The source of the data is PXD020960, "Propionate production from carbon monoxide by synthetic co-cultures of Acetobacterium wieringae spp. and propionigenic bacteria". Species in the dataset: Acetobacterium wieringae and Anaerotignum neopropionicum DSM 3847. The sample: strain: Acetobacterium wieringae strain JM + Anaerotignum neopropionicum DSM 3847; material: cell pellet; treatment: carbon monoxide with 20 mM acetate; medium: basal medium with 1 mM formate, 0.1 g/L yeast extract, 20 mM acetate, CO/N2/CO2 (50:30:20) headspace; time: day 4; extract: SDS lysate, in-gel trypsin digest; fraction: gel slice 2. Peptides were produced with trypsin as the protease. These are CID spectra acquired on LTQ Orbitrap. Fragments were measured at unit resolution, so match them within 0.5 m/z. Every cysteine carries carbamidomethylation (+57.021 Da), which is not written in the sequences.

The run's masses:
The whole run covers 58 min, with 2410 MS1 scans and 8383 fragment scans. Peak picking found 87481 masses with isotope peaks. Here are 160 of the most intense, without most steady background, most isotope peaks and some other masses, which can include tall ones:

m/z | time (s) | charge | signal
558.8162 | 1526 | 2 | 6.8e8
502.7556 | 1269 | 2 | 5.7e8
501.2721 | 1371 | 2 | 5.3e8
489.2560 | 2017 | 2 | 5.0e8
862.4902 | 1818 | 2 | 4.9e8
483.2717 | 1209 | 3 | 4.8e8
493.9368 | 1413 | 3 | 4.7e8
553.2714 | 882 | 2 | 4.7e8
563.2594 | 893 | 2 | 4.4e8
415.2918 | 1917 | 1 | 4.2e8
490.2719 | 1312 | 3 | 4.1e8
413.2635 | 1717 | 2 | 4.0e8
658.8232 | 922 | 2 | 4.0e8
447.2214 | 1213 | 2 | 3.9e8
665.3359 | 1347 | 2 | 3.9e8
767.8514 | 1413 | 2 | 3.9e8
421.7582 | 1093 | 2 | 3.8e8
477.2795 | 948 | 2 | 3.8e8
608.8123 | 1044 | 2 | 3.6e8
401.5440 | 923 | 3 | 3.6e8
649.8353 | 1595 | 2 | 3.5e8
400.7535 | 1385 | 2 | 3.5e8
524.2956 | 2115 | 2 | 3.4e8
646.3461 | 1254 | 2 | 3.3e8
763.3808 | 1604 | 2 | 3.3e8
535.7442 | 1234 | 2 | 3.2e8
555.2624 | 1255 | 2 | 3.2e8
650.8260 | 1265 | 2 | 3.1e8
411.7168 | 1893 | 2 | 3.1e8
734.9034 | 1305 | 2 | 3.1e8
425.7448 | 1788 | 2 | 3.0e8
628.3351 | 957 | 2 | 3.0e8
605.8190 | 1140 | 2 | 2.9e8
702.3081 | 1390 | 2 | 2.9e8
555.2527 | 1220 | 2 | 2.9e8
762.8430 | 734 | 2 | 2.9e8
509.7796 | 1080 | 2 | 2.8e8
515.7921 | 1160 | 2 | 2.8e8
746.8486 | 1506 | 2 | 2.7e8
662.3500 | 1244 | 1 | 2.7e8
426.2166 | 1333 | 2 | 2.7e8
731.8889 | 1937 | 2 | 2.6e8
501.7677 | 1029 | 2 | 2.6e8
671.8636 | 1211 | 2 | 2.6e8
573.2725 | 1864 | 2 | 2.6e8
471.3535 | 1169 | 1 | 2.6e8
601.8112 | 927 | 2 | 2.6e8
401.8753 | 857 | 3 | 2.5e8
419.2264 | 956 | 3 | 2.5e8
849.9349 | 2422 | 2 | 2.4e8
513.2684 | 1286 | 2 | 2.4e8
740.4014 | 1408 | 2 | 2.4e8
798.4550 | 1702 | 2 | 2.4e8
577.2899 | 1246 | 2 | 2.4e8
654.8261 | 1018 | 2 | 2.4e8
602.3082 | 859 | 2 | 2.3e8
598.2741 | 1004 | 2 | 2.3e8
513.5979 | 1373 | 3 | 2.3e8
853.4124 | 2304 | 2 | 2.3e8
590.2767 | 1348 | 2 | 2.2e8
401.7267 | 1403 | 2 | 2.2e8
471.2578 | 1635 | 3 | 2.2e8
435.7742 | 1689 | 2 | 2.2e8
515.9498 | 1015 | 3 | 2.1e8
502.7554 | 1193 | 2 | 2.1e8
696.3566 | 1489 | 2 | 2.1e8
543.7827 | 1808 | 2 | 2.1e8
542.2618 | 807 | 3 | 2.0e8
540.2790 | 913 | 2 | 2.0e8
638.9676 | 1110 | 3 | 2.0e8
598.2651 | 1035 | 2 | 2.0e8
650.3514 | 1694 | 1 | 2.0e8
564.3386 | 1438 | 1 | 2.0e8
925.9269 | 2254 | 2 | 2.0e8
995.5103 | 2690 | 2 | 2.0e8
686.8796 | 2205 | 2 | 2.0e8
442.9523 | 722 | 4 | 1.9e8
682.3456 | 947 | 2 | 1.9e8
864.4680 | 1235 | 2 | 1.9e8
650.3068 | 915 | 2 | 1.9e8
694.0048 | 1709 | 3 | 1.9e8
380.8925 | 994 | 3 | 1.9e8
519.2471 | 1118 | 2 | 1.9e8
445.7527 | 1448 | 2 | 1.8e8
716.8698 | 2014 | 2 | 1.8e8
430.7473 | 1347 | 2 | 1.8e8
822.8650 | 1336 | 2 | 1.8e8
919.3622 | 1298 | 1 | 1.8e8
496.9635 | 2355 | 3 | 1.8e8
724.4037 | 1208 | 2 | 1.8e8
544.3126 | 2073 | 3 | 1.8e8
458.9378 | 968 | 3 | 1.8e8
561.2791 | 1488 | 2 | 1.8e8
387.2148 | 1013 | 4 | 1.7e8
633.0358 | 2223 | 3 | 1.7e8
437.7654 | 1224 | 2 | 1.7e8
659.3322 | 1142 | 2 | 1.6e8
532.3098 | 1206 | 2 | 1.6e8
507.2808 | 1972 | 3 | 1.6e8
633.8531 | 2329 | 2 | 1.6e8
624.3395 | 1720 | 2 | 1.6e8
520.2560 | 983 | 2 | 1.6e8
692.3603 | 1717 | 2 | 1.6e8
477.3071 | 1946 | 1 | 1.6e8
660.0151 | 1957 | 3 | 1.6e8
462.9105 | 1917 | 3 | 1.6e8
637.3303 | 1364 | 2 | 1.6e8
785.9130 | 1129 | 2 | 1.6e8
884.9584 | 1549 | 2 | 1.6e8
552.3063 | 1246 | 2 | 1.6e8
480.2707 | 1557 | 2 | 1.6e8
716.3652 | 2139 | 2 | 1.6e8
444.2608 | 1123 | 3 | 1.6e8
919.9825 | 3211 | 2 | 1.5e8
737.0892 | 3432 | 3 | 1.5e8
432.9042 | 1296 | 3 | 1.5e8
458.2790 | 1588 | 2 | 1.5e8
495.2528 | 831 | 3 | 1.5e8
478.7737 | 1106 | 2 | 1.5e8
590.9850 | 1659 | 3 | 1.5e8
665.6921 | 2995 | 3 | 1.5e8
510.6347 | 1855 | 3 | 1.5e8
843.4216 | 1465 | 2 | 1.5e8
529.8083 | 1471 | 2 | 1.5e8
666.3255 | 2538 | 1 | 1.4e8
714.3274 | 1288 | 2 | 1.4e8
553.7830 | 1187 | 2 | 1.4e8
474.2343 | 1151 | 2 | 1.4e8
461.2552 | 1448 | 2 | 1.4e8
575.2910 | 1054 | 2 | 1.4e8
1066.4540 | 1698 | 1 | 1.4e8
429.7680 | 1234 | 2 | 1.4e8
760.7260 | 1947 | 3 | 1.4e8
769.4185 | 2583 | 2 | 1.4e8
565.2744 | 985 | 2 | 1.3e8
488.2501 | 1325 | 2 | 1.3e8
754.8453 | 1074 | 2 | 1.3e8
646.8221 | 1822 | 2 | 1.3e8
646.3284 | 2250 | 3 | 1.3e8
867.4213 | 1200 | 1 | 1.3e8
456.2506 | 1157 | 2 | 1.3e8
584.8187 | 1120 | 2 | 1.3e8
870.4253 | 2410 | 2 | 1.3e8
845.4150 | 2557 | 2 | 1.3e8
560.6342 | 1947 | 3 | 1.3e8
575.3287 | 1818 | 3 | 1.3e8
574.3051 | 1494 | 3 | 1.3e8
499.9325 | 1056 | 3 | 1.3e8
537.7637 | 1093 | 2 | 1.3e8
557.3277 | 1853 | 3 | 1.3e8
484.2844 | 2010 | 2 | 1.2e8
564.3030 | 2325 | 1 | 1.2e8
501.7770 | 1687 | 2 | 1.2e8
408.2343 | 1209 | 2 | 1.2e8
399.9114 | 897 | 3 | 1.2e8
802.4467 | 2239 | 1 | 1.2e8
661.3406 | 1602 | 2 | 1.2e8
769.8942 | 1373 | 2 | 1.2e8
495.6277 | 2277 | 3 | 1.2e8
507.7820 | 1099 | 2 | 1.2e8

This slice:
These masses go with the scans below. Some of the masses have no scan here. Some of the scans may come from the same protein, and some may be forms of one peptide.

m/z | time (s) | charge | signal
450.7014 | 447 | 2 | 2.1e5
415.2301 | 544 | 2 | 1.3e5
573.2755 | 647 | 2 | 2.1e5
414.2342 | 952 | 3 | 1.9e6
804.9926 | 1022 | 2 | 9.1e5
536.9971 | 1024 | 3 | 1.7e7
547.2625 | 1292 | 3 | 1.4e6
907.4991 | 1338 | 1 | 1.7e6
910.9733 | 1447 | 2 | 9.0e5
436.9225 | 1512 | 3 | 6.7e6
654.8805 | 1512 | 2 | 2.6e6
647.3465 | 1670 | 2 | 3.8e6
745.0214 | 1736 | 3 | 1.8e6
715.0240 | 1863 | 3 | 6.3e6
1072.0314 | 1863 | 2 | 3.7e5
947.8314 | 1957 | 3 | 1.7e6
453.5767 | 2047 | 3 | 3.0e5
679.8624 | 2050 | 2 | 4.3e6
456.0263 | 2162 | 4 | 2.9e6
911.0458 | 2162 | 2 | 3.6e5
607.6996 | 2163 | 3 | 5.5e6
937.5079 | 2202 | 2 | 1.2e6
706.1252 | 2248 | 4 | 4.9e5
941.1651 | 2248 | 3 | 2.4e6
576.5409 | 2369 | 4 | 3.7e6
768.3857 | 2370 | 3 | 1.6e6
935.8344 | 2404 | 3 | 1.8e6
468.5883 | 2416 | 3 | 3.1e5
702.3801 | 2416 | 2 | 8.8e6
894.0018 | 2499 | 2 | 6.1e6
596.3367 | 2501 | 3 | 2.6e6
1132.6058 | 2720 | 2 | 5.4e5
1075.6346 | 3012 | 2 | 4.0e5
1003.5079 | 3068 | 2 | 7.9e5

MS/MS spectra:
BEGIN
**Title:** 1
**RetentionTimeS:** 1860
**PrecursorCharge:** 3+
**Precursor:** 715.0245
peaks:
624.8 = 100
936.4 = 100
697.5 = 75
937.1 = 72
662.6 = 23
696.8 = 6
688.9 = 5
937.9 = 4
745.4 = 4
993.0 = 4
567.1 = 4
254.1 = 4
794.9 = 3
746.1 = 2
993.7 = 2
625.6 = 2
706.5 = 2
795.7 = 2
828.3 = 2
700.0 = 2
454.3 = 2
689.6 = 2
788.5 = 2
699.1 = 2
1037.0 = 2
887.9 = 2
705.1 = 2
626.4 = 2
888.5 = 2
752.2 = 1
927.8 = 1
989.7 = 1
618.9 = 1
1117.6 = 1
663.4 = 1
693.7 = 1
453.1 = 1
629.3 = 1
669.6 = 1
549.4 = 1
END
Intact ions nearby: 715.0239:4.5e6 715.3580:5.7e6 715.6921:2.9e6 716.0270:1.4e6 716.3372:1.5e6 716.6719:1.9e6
Assignments: 624.8 -> y16+++ | 936.4 -> y16++ | 662.6 -> y17+++ | 688.9 -> y11++ | 745.4 -> y12++ | 993.0 -> y17++ | 794.9 -> y13++
Possible sequences:
  ASIPGEVIPSKEFYDYEAK 90%
Source protein: D-alanine--D-alanine ligase (ddl, A0A5D0WJS4)

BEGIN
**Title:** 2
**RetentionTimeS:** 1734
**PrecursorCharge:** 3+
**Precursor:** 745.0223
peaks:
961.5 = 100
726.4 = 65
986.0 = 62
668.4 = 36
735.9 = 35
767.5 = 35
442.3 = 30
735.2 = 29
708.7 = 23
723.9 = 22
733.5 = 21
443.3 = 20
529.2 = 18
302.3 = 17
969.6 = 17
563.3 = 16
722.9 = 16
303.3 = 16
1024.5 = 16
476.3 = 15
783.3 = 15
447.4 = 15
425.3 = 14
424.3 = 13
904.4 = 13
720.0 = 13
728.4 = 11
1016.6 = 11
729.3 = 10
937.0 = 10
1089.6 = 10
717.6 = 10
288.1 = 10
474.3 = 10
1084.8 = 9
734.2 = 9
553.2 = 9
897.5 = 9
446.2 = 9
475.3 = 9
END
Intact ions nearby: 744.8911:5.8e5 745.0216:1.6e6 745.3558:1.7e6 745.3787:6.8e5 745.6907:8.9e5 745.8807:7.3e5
Assignments: 961.5 -> b18-H2O++ | 986.0 -> y18++ | 668.4 -> y6+ | 767.5 -> y7+ | 563.3 -> b5+ | 722.9 -> y13++ | 1024.5 -> y10+ | 783.3 -> b14++ | 734.2 -> b13++ | 553.2 -> y5+
Possible sequences:
  YVDGKPEFLCSGIVDTTGM[Oxidation]K 90%
Source protein: Diol dehydratase reactivase subunit alpha (ddrA, A0A1F2PEW2)

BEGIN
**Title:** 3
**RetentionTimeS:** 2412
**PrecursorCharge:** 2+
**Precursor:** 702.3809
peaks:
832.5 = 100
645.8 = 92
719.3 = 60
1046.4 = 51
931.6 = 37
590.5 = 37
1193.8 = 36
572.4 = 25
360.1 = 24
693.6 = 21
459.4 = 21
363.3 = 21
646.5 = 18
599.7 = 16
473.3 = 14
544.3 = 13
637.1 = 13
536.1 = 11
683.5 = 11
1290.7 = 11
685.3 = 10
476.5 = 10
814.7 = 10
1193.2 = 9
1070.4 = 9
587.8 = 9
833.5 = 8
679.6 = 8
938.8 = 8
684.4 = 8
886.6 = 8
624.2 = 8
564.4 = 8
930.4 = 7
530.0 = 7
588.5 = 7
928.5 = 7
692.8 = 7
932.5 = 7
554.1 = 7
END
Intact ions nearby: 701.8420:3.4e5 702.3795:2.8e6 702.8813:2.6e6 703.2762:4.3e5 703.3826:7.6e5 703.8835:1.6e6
Assignments: 832.5 -> y7+ | 645.8 -> y11++ | 719.3 -> y6+ | 1046.4 -> y9+ | 931.6 -> y8+ | 590.5 -> y5+ | 1193.8 -> y10+ | 572.4 -> b5+ | 360.1 -> y6++ | 693.6 -> parent-H2O++ | 459.4 -> y4-NH3+ | 363.3 -> y3+ | 473.3 -> b4+ | 544.3 -> a5+ | 637.1 -> y11-H2O++ | 1290.7 -> y11+ | 685.3 -> b6+ | 476.5 -> y4+ | 814.7 -> b7+ | 833.5 -> y7+ isotope | 588.5 -> y10-H2O++ | 928.5 -> b8+ | 932.5 -> y8+ isotope | 554.1 -> b5-H2O+
Possible sequences:
  IPFDVLENISTR 99%
Source protein: GMP synthase [glutamine-hydrolyzing] (guaA, A0A5D0WKJ9)

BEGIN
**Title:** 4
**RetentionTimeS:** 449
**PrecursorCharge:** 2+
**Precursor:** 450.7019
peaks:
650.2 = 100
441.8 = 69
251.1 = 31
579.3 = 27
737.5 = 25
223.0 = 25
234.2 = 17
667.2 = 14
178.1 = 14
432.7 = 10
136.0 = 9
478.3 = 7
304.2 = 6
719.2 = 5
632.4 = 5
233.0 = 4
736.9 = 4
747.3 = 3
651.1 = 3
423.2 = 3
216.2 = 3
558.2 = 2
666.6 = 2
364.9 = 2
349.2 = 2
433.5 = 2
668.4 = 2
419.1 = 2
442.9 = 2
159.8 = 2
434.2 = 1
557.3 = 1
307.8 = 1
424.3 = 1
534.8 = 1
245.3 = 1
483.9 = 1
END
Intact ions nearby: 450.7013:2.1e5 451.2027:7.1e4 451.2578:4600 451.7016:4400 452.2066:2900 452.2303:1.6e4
Assignments: 650.2 -> y6+ | 441.8 -> parent-H2O++ | 251.1 -> b2+ | 579.3 -> y5+ | 737.5 -> y7+ | 223.0 -> a2+ | 234.2 -> y2+ | 667.2 -> b6+ | 478.3 -> y4+ | 304.2 -> b3-H2O+ | 719.2 -> y7-H2O+ | 632.4 -> y6-H2O+ | 233.0 -> b2-H2O+ | 651.1 -> y6+ isotope | 423.2 -> b4+ | 216.2 -> y2-H2O+ | 349.2 -> y3+ | 668.4 -> b6+ isotope
Possible sequences:
  YSATEDSK 99%
Source protein: D-alanine--D-alanine ligase (ddl, A0A5D0WJS4)

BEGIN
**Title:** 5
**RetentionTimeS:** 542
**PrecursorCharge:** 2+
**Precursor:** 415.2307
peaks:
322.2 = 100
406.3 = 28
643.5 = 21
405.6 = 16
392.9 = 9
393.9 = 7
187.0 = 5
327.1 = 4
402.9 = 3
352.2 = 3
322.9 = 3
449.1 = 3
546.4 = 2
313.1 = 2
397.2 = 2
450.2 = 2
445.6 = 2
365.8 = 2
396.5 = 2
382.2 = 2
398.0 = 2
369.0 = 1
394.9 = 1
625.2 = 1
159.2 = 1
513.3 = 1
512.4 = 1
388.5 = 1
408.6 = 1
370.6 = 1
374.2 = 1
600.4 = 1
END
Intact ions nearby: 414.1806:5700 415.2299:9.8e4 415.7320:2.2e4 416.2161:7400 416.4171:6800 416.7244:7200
Assignments: 322.2 -> y6++ | 406.3 -> parent-H2O++ | 643.5 -> y6+ | 187.0 -> b2+ | 546.4 -> y5+
Possible sequences:
  VSPTGNVR 99%
Source protein: Diol dehydratase reactivase subunit alpha (ddrA, A0A1F2PEW2)

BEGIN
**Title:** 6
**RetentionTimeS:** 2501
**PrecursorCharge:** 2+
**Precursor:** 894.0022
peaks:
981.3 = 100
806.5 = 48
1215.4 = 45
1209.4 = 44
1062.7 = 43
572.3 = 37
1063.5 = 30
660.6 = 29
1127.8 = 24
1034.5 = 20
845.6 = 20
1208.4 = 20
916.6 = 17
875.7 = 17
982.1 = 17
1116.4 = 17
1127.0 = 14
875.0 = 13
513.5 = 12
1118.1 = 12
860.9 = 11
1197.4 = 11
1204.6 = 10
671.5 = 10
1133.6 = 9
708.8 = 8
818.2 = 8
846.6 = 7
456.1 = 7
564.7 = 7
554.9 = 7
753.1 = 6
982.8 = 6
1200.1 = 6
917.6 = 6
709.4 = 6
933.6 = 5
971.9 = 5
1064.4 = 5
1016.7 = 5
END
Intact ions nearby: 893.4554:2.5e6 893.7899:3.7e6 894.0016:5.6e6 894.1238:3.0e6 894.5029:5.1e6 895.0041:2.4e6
Assignments: 1215.4 -> b11+ | 572.3 -> y5+ | 1034.5 -> y9+ | 1116.4 -> b10+ | 1204.6 -> y11+ | 671.5 -> y6+ | 1133.6 -> y10+ | 818.2 -> y7+ | 753.1 -> b7+
Possible sequences:
  IQDLLAVDTFVPQTVK 90%
Source protein: Diol dehydratase reactivase subunit alpha (ddrA, A0A1F2PEW2)

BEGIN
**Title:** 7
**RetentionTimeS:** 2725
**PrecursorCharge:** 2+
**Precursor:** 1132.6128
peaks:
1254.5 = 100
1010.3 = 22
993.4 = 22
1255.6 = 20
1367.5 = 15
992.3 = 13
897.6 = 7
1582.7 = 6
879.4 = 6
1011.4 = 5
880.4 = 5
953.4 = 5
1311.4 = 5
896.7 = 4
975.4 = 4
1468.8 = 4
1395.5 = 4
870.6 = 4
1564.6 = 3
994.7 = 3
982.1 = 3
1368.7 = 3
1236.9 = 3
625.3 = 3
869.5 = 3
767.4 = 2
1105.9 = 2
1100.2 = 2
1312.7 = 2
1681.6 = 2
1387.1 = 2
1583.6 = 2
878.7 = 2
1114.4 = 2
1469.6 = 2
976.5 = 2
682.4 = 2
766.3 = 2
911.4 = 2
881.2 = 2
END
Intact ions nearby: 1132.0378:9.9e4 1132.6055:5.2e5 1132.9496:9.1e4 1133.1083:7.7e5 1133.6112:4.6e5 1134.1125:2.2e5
Assignments: 1254.5 -> y11+ | 1010.3 -> b9+ or y18-H2O++ | 993.4 -> b9-NH3+ | 1255.6 -> y11+ isotope | 1367.5 -> y12+ | 992.3 -> b9-H2O+ | 897.6 -> b8+ | 1582.7 -> y14+ | 879.4 -> b8-H2O+ | 953.4 -> y8+ | 1468.8 -> y13+ | 1395.5 -> b13-NH3+ | 1564.6 -> y14-H2O+ | 625.3 -> y5+ | 869.5 -> a8+ | 1681.6 -> y15+ | 1583.6 -> y14+ isotope | 1469.6 -> y13+ isotope | 682.4 -> b6+
Possible sequences:
  ILINEVNTLPGFTNISMYPK 90%
Source protein: D-alanine--D-alanine ligase (ddl, A0A5D0WJS4)

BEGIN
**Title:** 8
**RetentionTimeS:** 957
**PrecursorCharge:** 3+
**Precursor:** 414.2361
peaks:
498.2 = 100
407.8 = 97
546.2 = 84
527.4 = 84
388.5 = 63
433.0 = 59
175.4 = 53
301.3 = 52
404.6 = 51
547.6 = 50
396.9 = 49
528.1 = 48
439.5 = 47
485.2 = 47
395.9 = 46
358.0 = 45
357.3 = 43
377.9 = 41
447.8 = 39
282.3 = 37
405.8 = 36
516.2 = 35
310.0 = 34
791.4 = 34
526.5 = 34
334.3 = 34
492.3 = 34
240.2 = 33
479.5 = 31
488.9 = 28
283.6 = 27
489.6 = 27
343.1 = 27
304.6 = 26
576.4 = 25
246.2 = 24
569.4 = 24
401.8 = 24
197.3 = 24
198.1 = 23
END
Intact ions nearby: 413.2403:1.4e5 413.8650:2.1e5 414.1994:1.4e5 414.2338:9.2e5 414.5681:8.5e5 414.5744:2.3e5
Assignments: nothing assigned
Possible sequences: none found

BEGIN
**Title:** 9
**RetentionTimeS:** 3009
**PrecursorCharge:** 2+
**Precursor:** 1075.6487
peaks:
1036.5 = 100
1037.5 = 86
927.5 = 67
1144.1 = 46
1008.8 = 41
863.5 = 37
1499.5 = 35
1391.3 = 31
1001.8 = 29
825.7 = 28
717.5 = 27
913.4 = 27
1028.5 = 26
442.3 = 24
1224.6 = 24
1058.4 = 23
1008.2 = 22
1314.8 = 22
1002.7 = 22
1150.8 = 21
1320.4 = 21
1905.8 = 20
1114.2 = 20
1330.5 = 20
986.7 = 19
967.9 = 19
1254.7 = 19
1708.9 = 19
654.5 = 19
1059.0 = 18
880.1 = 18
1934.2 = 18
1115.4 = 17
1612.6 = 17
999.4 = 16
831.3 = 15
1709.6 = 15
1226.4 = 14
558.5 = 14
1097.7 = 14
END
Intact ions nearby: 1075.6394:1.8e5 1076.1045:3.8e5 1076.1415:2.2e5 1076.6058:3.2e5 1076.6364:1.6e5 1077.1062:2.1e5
Assignments: 1036.5 -> b9+ | 927.5 -> y8-NH3+ | 1314.8 -> y12+ | 1934.2 -> y17-H2O+ | 831.3 -> y7+ | 1097.7 -> y10-NH3+
Possible sequences:
  VVLPIKWSLIGLENILNTK 45%
  something unlisted 55%
Source protein: Uncharacterized protein (FXB42_11205, A0A5D0WL02), if the peptide is right

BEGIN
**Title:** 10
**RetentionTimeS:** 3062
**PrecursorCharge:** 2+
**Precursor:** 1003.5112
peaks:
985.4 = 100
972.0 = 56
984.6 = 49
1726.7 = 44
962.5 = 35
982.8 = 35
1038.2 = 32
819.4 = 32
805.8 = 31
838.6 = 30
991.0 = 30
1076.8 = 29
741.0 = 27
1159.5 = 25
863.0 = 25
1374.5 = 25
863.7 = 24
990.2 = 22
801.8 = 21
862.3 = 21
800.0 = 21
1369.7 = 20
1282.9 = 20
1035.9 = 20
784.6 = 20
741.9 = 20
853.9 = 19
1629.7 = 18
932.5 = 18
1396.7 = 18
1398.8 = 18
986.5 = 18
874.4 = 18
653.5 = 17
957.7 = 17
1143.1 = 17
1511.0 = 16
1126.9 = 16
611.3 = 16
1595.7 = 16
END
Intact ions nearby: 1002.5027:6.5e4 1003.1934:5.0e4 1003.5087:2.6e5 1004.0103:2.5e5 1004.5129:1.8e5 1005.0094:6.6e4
Assignments: nothing assigned
Possible sequences: no peptide assigned

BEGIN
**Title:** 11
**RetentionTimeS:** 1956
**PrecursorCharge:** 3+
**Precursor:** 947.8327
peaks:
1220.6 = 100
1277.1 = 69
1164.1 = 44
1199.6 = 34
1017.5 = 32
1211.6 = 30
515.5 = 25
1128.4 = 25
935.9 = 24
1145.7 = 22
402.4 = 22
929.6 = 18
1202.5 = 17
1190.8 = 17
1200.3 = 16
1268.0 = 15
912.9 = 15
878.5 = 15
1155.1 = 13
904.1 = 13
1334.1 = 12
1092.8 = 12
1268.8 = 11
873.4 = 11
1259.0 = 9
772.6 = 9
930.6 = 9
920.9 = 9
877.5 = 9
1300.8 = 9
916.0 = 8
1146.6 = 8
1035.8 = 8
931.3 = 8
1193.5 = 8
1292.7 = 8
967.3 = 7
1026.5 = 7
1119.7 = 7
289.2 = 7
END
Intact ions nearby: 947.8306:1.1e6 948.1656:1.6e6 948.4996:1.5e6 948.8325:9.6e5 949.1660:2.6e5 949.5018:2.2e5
Assignments: 1220.6 -> b26++ | 1277.1 -> b27++ | 1164.1 -> b25++ | 1199.6 -> y24++ | 1017.5 -> y10+ | 1211.6 -> b26-H2O++ | 515.5 -> y4+ | 1145.7 -> y12+ | 402.4 -> y3+ | 1190.8 -> b13-H2O+ or y24-H2O++ | 912.9 -> b19++ | 1155.1 -> b25-H2O++ | 904.1 -> b19-H2O++ | 1334.1 -> b28++ | 873.4 -> y8+ | 772.6 -> y7+ | 877.5 -> b18++ | 1300.8 -> y26++ | 1146.6 -> y12+ isotope | 1035.8 -> b22++ | 1292.7 -> y13+ | 1026.5 -> b22-H2O++ | 289.2 -> y2+
Possible sequences:
  GALTTPGSNKPLAIIDM[Oxidation]GAGSTDAAIINR 99%
Source protein: Diol dehydratase reactivase subunit alpha (ddrA, A0A1F2PEW2)

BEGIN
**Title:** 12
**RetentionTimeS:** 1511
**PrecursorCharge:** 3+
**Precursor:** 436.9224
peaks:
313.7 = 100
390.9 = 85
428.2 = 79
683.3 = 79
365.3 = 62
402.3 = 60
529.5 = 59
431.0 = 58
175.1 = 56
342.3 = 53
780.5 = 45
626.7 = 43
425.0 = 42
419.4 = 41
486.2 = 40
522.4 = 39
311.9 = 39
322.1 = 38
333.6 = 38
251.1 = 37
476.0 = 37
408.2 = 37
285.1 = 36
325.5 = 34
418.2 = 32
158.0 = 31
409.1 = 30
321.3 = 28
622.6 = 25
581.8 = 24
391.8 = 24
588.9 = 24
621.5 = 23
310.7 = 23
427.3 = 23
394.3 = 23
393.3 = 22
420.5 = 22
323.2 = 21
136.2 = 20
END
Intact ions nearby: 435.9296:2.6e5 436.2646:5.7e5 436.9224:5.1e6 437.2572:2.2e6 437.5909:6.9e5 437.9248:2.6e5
Assignments: 313.7 -> y6++ or b5++ | 390.9 -> y8++ or b7++ | 683.3 -> b6+ or y7+ | 529.5 -> y5+ | 431.0 -> parent-H2O+++ | 175.1 -> y1+ | 342.3 -> y7++ or b6++ | 780.5 -> y8+ or b7+ | 419.4 -> b8++ | 476.0 -> b9++ | 285.1 -> b2+
Possible sequences:
  RQPFPGPGLAIR 99%
Source protein: GMP synthase [glutamine-hydrolyzing] (guaA, A0A5D0WKJ9)

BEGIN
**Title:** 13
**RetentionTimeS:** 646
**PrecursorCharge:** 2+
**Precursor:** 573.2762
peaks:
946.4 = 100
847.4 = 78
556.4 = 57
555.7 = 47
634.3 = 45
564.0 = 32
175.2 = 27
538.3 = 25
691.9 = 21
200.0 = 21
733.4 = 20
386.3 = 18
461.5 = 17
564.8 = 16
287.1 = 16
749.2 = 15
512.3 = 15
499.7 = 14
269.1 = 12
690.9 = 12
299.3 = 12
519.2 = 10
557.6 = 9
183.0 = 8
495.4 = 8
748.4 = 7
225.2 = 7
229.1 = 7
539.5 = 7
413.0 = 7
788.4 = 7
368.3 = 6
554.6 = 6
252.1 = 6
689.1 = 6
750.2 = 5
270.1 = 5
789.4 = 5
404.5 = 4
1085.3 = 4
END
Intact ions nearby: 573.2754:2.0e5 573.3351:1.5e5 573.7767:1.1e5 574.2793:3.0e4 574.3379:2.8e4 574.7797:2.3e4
Assignments: 946.4 -> y9+ | 847.4 -> y8+ | 634.3 -> y6+ | 564.0 -> parent-H2O++ | 200.0 -> b2+ | 733.4 -> y7+ | 386.3 -> y4-H2O+ | 512.3 -> b5+ | 299.3 -> b3+ | 519.2 -> y5+ | 183.0 -> b2-NH3+
Possible sequences:
  AQVNVDDGAEK 99%
Source protein: Diol dehydratase reactivase subunit alpha (ddrA, A0A1F2PEW2)

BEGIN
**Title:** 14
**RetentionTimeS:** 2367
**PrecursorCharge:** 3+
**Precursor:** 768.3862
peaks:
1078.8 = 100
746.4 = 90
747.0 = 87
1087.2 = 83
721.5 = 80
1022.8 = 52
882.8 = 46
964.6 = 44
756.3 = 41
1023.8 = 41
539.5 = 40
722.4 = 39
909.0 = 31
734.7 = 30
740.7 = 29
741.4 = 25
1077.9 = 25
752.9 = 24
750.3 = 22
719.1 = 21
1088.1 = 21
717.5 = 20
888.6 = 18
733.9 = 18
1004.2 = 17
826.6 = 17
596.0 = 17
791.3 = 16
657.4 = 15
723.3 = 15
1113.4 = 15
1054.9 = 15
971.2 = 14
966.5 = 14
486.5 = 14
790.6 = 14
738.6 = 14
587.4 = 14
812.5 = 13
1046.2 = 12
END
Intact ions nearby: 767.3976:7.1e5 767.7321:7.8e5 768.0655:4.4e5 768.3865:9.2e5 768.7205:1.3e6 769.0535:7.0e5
Assignments: 1078.8 -> b19++ | 882.8 -> b16++ | 964.6 -> b17++ | 539.5 -> b10++ or y4+ | 734.7 -> y13++ | 752.9 -> b14++ | 717.5 -> b13++ | 826.6 -> b15++ | 596.0 -> b11++ | 791.3 -> y14++ | 1113.4 -> y9+
Possible sequences:
  AHDRNELVAAINEAFIYDNK 99%
Source protein: D-alanine--D-alanine ligase (ddl, A0A5D0WJS4)

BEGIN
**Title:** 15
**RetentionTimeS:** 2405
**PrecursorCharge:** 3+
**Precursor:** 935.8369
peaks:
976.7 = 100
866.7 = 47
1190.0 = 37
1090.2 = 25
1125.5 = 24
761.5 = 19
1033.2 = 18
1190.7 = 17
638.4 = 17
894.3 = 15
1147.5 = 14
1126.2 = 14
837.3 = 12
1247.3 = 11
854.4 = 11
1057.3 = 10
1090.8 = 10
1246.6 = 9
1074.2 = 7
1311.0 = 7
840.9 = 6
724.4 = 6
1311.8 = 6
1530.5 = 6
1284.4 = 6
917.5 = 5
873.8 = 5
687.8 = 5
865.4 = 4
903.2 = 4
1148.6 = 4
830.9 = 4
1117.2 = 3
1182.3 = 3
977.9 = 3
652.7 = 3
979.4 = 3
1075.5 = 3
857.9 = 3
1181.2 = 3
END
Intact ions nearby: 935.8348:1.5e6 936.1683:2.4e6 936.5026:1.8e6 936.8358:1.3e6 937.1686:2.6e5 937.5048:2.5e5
Assignments: 976.7 -> y19++ | 866.7 -> y17++ | 1190.0 -> y23++ | 1090.2 -> y21++ | 1125.5 -> y22++ | 761.5 -> y15++ | 1033.2 -> y20++ or y11-NH3+ | 638.4 -> y13++ | 894.3 -> b9-NH3+ | 1147.5 -> y12+ | 837.3 -> b8-NH3+ | 854.4 -> b8+ | 1057.3 -> b10-NH3+ | 1246.6 -> y24++ | 1074.2 -> b10+ | 1311.0 -> y25++ | 1530.5 -> b14+ | 1284.4 -> b12+ | 687.8 -> y14++ | 865.4 -> y9+ | 1148.6 -> y12+ isotope | 979.4 -> y10+
Possible sequences:
  IAEIEANLGYPIFVKPANMGSSVGISK 99%
Source protein: D-alanine--D-alanine ligase (ddl, A0A5D0WJS4)

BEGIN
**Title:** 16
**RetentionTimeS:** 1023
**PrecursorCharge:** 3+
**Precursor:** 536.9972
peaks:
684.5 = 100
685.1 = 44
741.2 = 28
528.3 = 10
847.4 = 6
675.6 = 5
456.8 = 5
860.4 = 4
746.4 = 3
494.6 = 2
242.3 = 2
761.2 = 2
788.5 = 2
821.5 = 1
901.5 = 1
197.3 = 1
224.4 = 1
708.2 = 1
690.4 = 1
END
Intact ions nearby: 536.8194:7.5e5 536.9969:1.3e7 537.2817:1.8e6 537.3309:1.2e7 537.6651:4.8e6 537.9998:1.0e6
Assignments: 684.5 -> y13++ | 741.2 -> y14++ | 456.8 -> y13+++ | 494.6 -> y14+++ | 242.3 -> b2+ | 788.5 -> y7+ | 821.5 -> b8+ | 901.5 -> y8+
Possible sequences:
  KIPAGQIIIQGTNKK 90%
Source protein: Diol dehydratase reactivase subunit alpha (ddrA, A0A1F2PEW2)

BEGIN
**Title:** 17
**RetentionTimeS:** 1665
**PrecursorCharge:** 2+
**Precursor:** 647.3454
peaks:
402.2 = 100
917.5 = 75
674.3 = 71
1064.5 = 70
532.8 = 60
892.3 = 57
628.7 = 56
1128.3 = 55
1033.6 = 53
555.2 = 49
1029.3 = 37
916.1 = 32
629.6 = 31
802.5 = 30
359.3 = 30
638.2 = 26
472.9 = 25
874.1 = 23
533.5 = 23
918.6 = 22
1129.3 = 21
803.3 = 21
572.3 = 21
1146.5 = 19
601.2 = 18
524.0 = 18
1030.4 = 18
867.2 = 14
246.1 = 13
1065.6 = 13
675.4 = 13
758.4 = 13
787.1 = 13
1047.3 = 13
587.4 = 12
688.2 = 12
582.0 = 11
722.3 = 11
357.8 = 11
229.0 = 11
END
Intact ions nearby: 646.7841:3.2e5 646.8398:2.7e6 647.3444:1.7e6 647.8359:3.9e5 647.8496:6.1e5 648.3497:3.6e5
Assignments: 402.2 -> y7++ | 917.5 -> y8+ | 674.3 -> y6+ | 1064.5 -> y9+ | 532.8 -> y9++ | 802.5 -> y7+ | 359.3 -> y3+ | 918.6 -> y8+ isotope | 1146.5 -> b10+ | 601.2 -> b5-H2O+ | 246.1 -> y2+ | 1065.6 -> y9+ isotope | 675.4 -> y6+ isotope | 1047.3 -> b9+ | 587.4 -> y5+ | 688.2 -> b6-H2O+ | 229.0 -> b2+
Possible sequences:
  EVFDQSDIIVK as its M+1 isotope 90%
Source protein: Alanine dehydrogenase (ald2, A0A1F2PJZ7)

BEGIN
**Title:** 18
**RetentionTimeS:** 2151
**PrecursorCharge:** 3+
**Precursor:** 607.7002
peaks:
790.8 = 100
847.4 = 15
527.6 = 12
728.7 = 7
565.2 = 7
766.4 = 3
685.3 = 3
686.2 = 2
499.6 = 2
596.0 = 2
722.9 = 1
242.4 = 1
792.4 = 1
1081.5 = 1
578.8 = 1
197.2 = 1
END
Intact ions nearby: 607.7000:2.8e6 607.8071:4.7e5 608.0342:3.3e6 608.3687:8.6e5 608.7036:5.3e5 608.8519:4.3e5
Assignments: 790.8 -> y14++ | 847.4 -> y15++ | 527.6 -> y14+++ | 565.2 -> y15+++ | 766.4 -> b14-H2O++ | 685.3 -> y12++ | 499.6 -> y4+
Possible sequences:
  KIPIVDEVSLIDKVPR 90%
Source protein: Diol dehydratase reactivase subunit alpha (ddrA, A0A1F2PEW2)

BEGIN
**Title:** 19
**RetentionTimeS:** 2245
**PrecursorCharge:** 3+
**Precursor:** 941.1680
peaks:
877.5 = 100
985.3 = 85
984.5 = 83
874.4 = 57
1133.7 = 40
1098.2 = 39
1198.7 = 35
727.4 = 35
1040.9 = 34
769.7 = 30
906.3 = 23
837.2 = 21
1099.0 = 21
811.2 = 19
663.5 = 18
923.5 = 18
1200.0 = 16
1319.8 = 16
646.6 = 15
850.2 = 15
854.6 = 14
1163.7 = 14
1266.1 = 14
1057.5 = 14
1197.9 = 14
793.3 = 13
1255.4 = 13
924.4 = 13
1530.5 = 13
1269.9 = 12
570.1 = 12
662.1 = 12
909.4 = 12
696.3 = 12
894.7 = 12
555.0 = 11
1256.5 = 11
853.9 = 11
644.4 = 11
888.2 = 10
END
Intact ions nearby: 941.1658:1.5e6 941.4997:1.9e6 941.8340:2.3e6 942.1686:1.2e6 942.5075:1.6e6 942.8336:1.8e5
Relative to scan 15, this peptide measures about 15.99 Da heavier. Shared peaks include that scan's b8+. Shifted by that mass, divided by the ion's charge: that scan's y12+ to 1163.7, y13++ to 646.6, y14++ to 696.3, y15++ to 769.7, y17++ to 874.4.
Assignments: 984.5 -> y19++ | 874.4 -> y17++ | 1133.7 -> y22++ | 1098.2 -> y21++ | 1040.9 -> y20++ | 769.7 -> y15++ | 837.2 -> y24+++ | 646.6 -> y13++ | 854.6 -> b8+ | 1163.7 -> y12+ | 1057.5 -> b10-NH3+ | 696.3 -> y14++
Possible sequences:
  IAEIEANLGYPIFVKPANM[Oxidation]GSSVGISK 90%
Source protein: D-alanine--D-alanine ligase (ddl, A0A5D0WJS4)

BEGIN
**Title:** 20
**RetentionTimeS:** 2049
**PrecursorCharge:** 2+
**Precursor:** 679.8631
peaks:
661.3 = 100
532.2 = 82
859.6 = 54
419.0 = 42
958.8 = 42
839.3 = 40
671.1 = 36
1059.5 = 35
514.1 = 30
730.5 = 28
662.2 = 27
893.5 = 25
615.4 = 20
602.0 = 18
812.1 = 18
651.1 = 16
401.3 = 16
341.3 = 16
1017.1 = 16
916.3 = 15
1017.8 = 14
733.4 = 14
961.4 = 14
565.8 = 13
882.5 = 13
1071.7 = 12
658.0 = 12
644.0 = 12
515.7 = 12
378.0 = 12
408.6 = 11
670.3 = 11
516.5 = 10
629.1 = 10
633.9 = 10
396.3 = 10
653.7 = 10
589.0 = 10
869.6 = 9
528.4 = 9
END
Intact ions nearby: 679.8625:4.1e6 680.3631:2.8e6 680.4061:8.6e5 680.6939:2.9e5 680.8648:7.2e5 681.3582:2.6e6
Assignments: 859.6 -> y7+ | 958.8 -> y8+ | 671.1 -> parent-H2O++ | 1059.5 -> y9+ | 730.5 -> y6+ | 615.4 -> y5+ | 401.3 -> b4+ or y3+ | 1071.7 -> b10+
Possible sequences:
  ADLTVEDVDLIR 99%
Source protein: Diol dehydratase reactivase subunit alpha (ddrA, A0A1F2PEW2)

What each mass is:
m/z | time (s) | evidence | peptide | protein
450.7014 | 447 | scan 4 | YSATEDSK | ddl
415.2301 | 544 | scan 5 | VSPTGNVR | ddrA
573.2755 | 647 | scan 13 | AQVNVDDGAEK | ddrA
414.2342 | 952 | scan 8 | not assigned | -
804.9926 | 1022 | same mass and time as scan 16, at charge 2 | KIPAGQIIIQGTNKK | ddrA
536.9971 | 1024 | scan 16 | KIPAGQIIIQGTNKK | ddrA
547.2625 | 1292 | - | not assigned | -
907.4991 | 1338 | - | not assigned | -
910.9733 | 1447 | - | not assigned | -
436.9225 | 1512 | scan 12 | RQPFPGPGLAIR | guaA
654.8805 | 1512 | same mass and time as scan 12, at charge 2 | RQPFPGPGLAIR | guaA
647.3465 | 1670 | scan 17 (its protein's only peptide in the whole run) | EVFDQSDIIVK as its M+1 isotope | ald2 (rests on one peptide)
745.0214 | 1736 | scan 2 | YVDGKPEFLCSGIVDTTGM[Oxidation]K | ddrA
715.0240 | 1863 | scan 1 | ASIPGEVIPSKEFYDYEAK | ddl
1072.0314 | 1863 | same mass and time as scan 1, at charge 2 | ASIPGEVIPSKEFYDYEAK | ddl
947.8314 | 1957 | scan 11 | GALTTPGSNKPLAIIDM[Oxidation]GAGSTDAAIINR | ddrA
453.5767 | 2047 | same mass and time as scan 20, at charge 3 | ADLTVEDVDLIR | ddrA
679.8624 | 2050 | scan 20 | ADLTVEDVDLIR | ddrA
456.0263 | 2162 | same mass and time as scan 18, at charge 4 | KIPIVDEVSLIDKVPR | ddrA
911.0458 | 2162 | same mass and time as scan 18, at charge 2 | KIPIVDEVSLIDKVPR | ddrA
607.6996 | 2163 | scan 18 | KIPIVDEVSLIDKVPR | ddrA
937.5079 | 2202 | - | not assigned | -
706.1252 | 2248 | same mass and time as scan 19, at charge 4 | IAEIEANLGYPIFVKPANM[Oxidation]GSSVGISK | ddl
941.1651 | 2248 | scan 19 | IAEIEANLGYPIFVKPANM[Oxidation]GSSVGISK | ddl
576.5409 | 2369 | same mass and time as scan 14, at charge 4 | AHDRNELVAAINEAFIYDNK | ddl
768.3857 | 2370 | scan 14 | AHDRNELVAAINEAFIYDNK | ddl
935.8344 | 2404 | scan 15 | IAEIEANLGYPIFVKPANMGSSVGISK | ddl
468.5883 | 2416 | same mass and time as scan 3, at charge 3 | IPFDVLENISTR | guaA
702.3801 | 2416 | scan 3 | IPFDVLENISTR | guaA
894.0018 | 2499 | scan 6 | IQDLLAVDTFVPQTVK | ddrA
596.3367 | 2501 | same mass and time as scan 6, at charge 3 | IQDLLAVDTFVPQTVK | ddrA
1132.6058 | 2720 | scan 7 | ILINEVNTLPGFTNISMYPK | ddl
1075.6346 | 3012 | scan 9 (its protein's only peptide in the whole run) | VVLPIKWSLIGLENILNTK (only a guess) | Uncharacterized protein (A0A5D0WL02), if the peptide is right (rests on one peptide)
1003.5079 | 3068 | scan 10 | not assigned | -

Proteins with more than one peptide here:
- Scans 1, 4, 7, 14, 15 and 19: 5 peptides of D-alanine--D-alanine ligase (ddl, A0A5D0WJS4). These scans cover residues 162-208, 233-259 and 303-322 of its 350 residues.
- Scans 2, 5, 6, 11, 13, 16, 18 and 20: 8 peptides of Diol dehydratase reactivase subunit alpha (ddrA, A0A1F2PEW2). These scans cover residues 20-39, 59-70, 176-191, 256-281, 327-342, 396-424 and 538-545 of its 604 residues.
- Scans 3 and 12: 2 peptides of GMP synthase [glutamine-hydrolyzing] (guaA, A0A5D0WKJ9). These scans cover residues 389-400 and 477-488 of its 514 residues.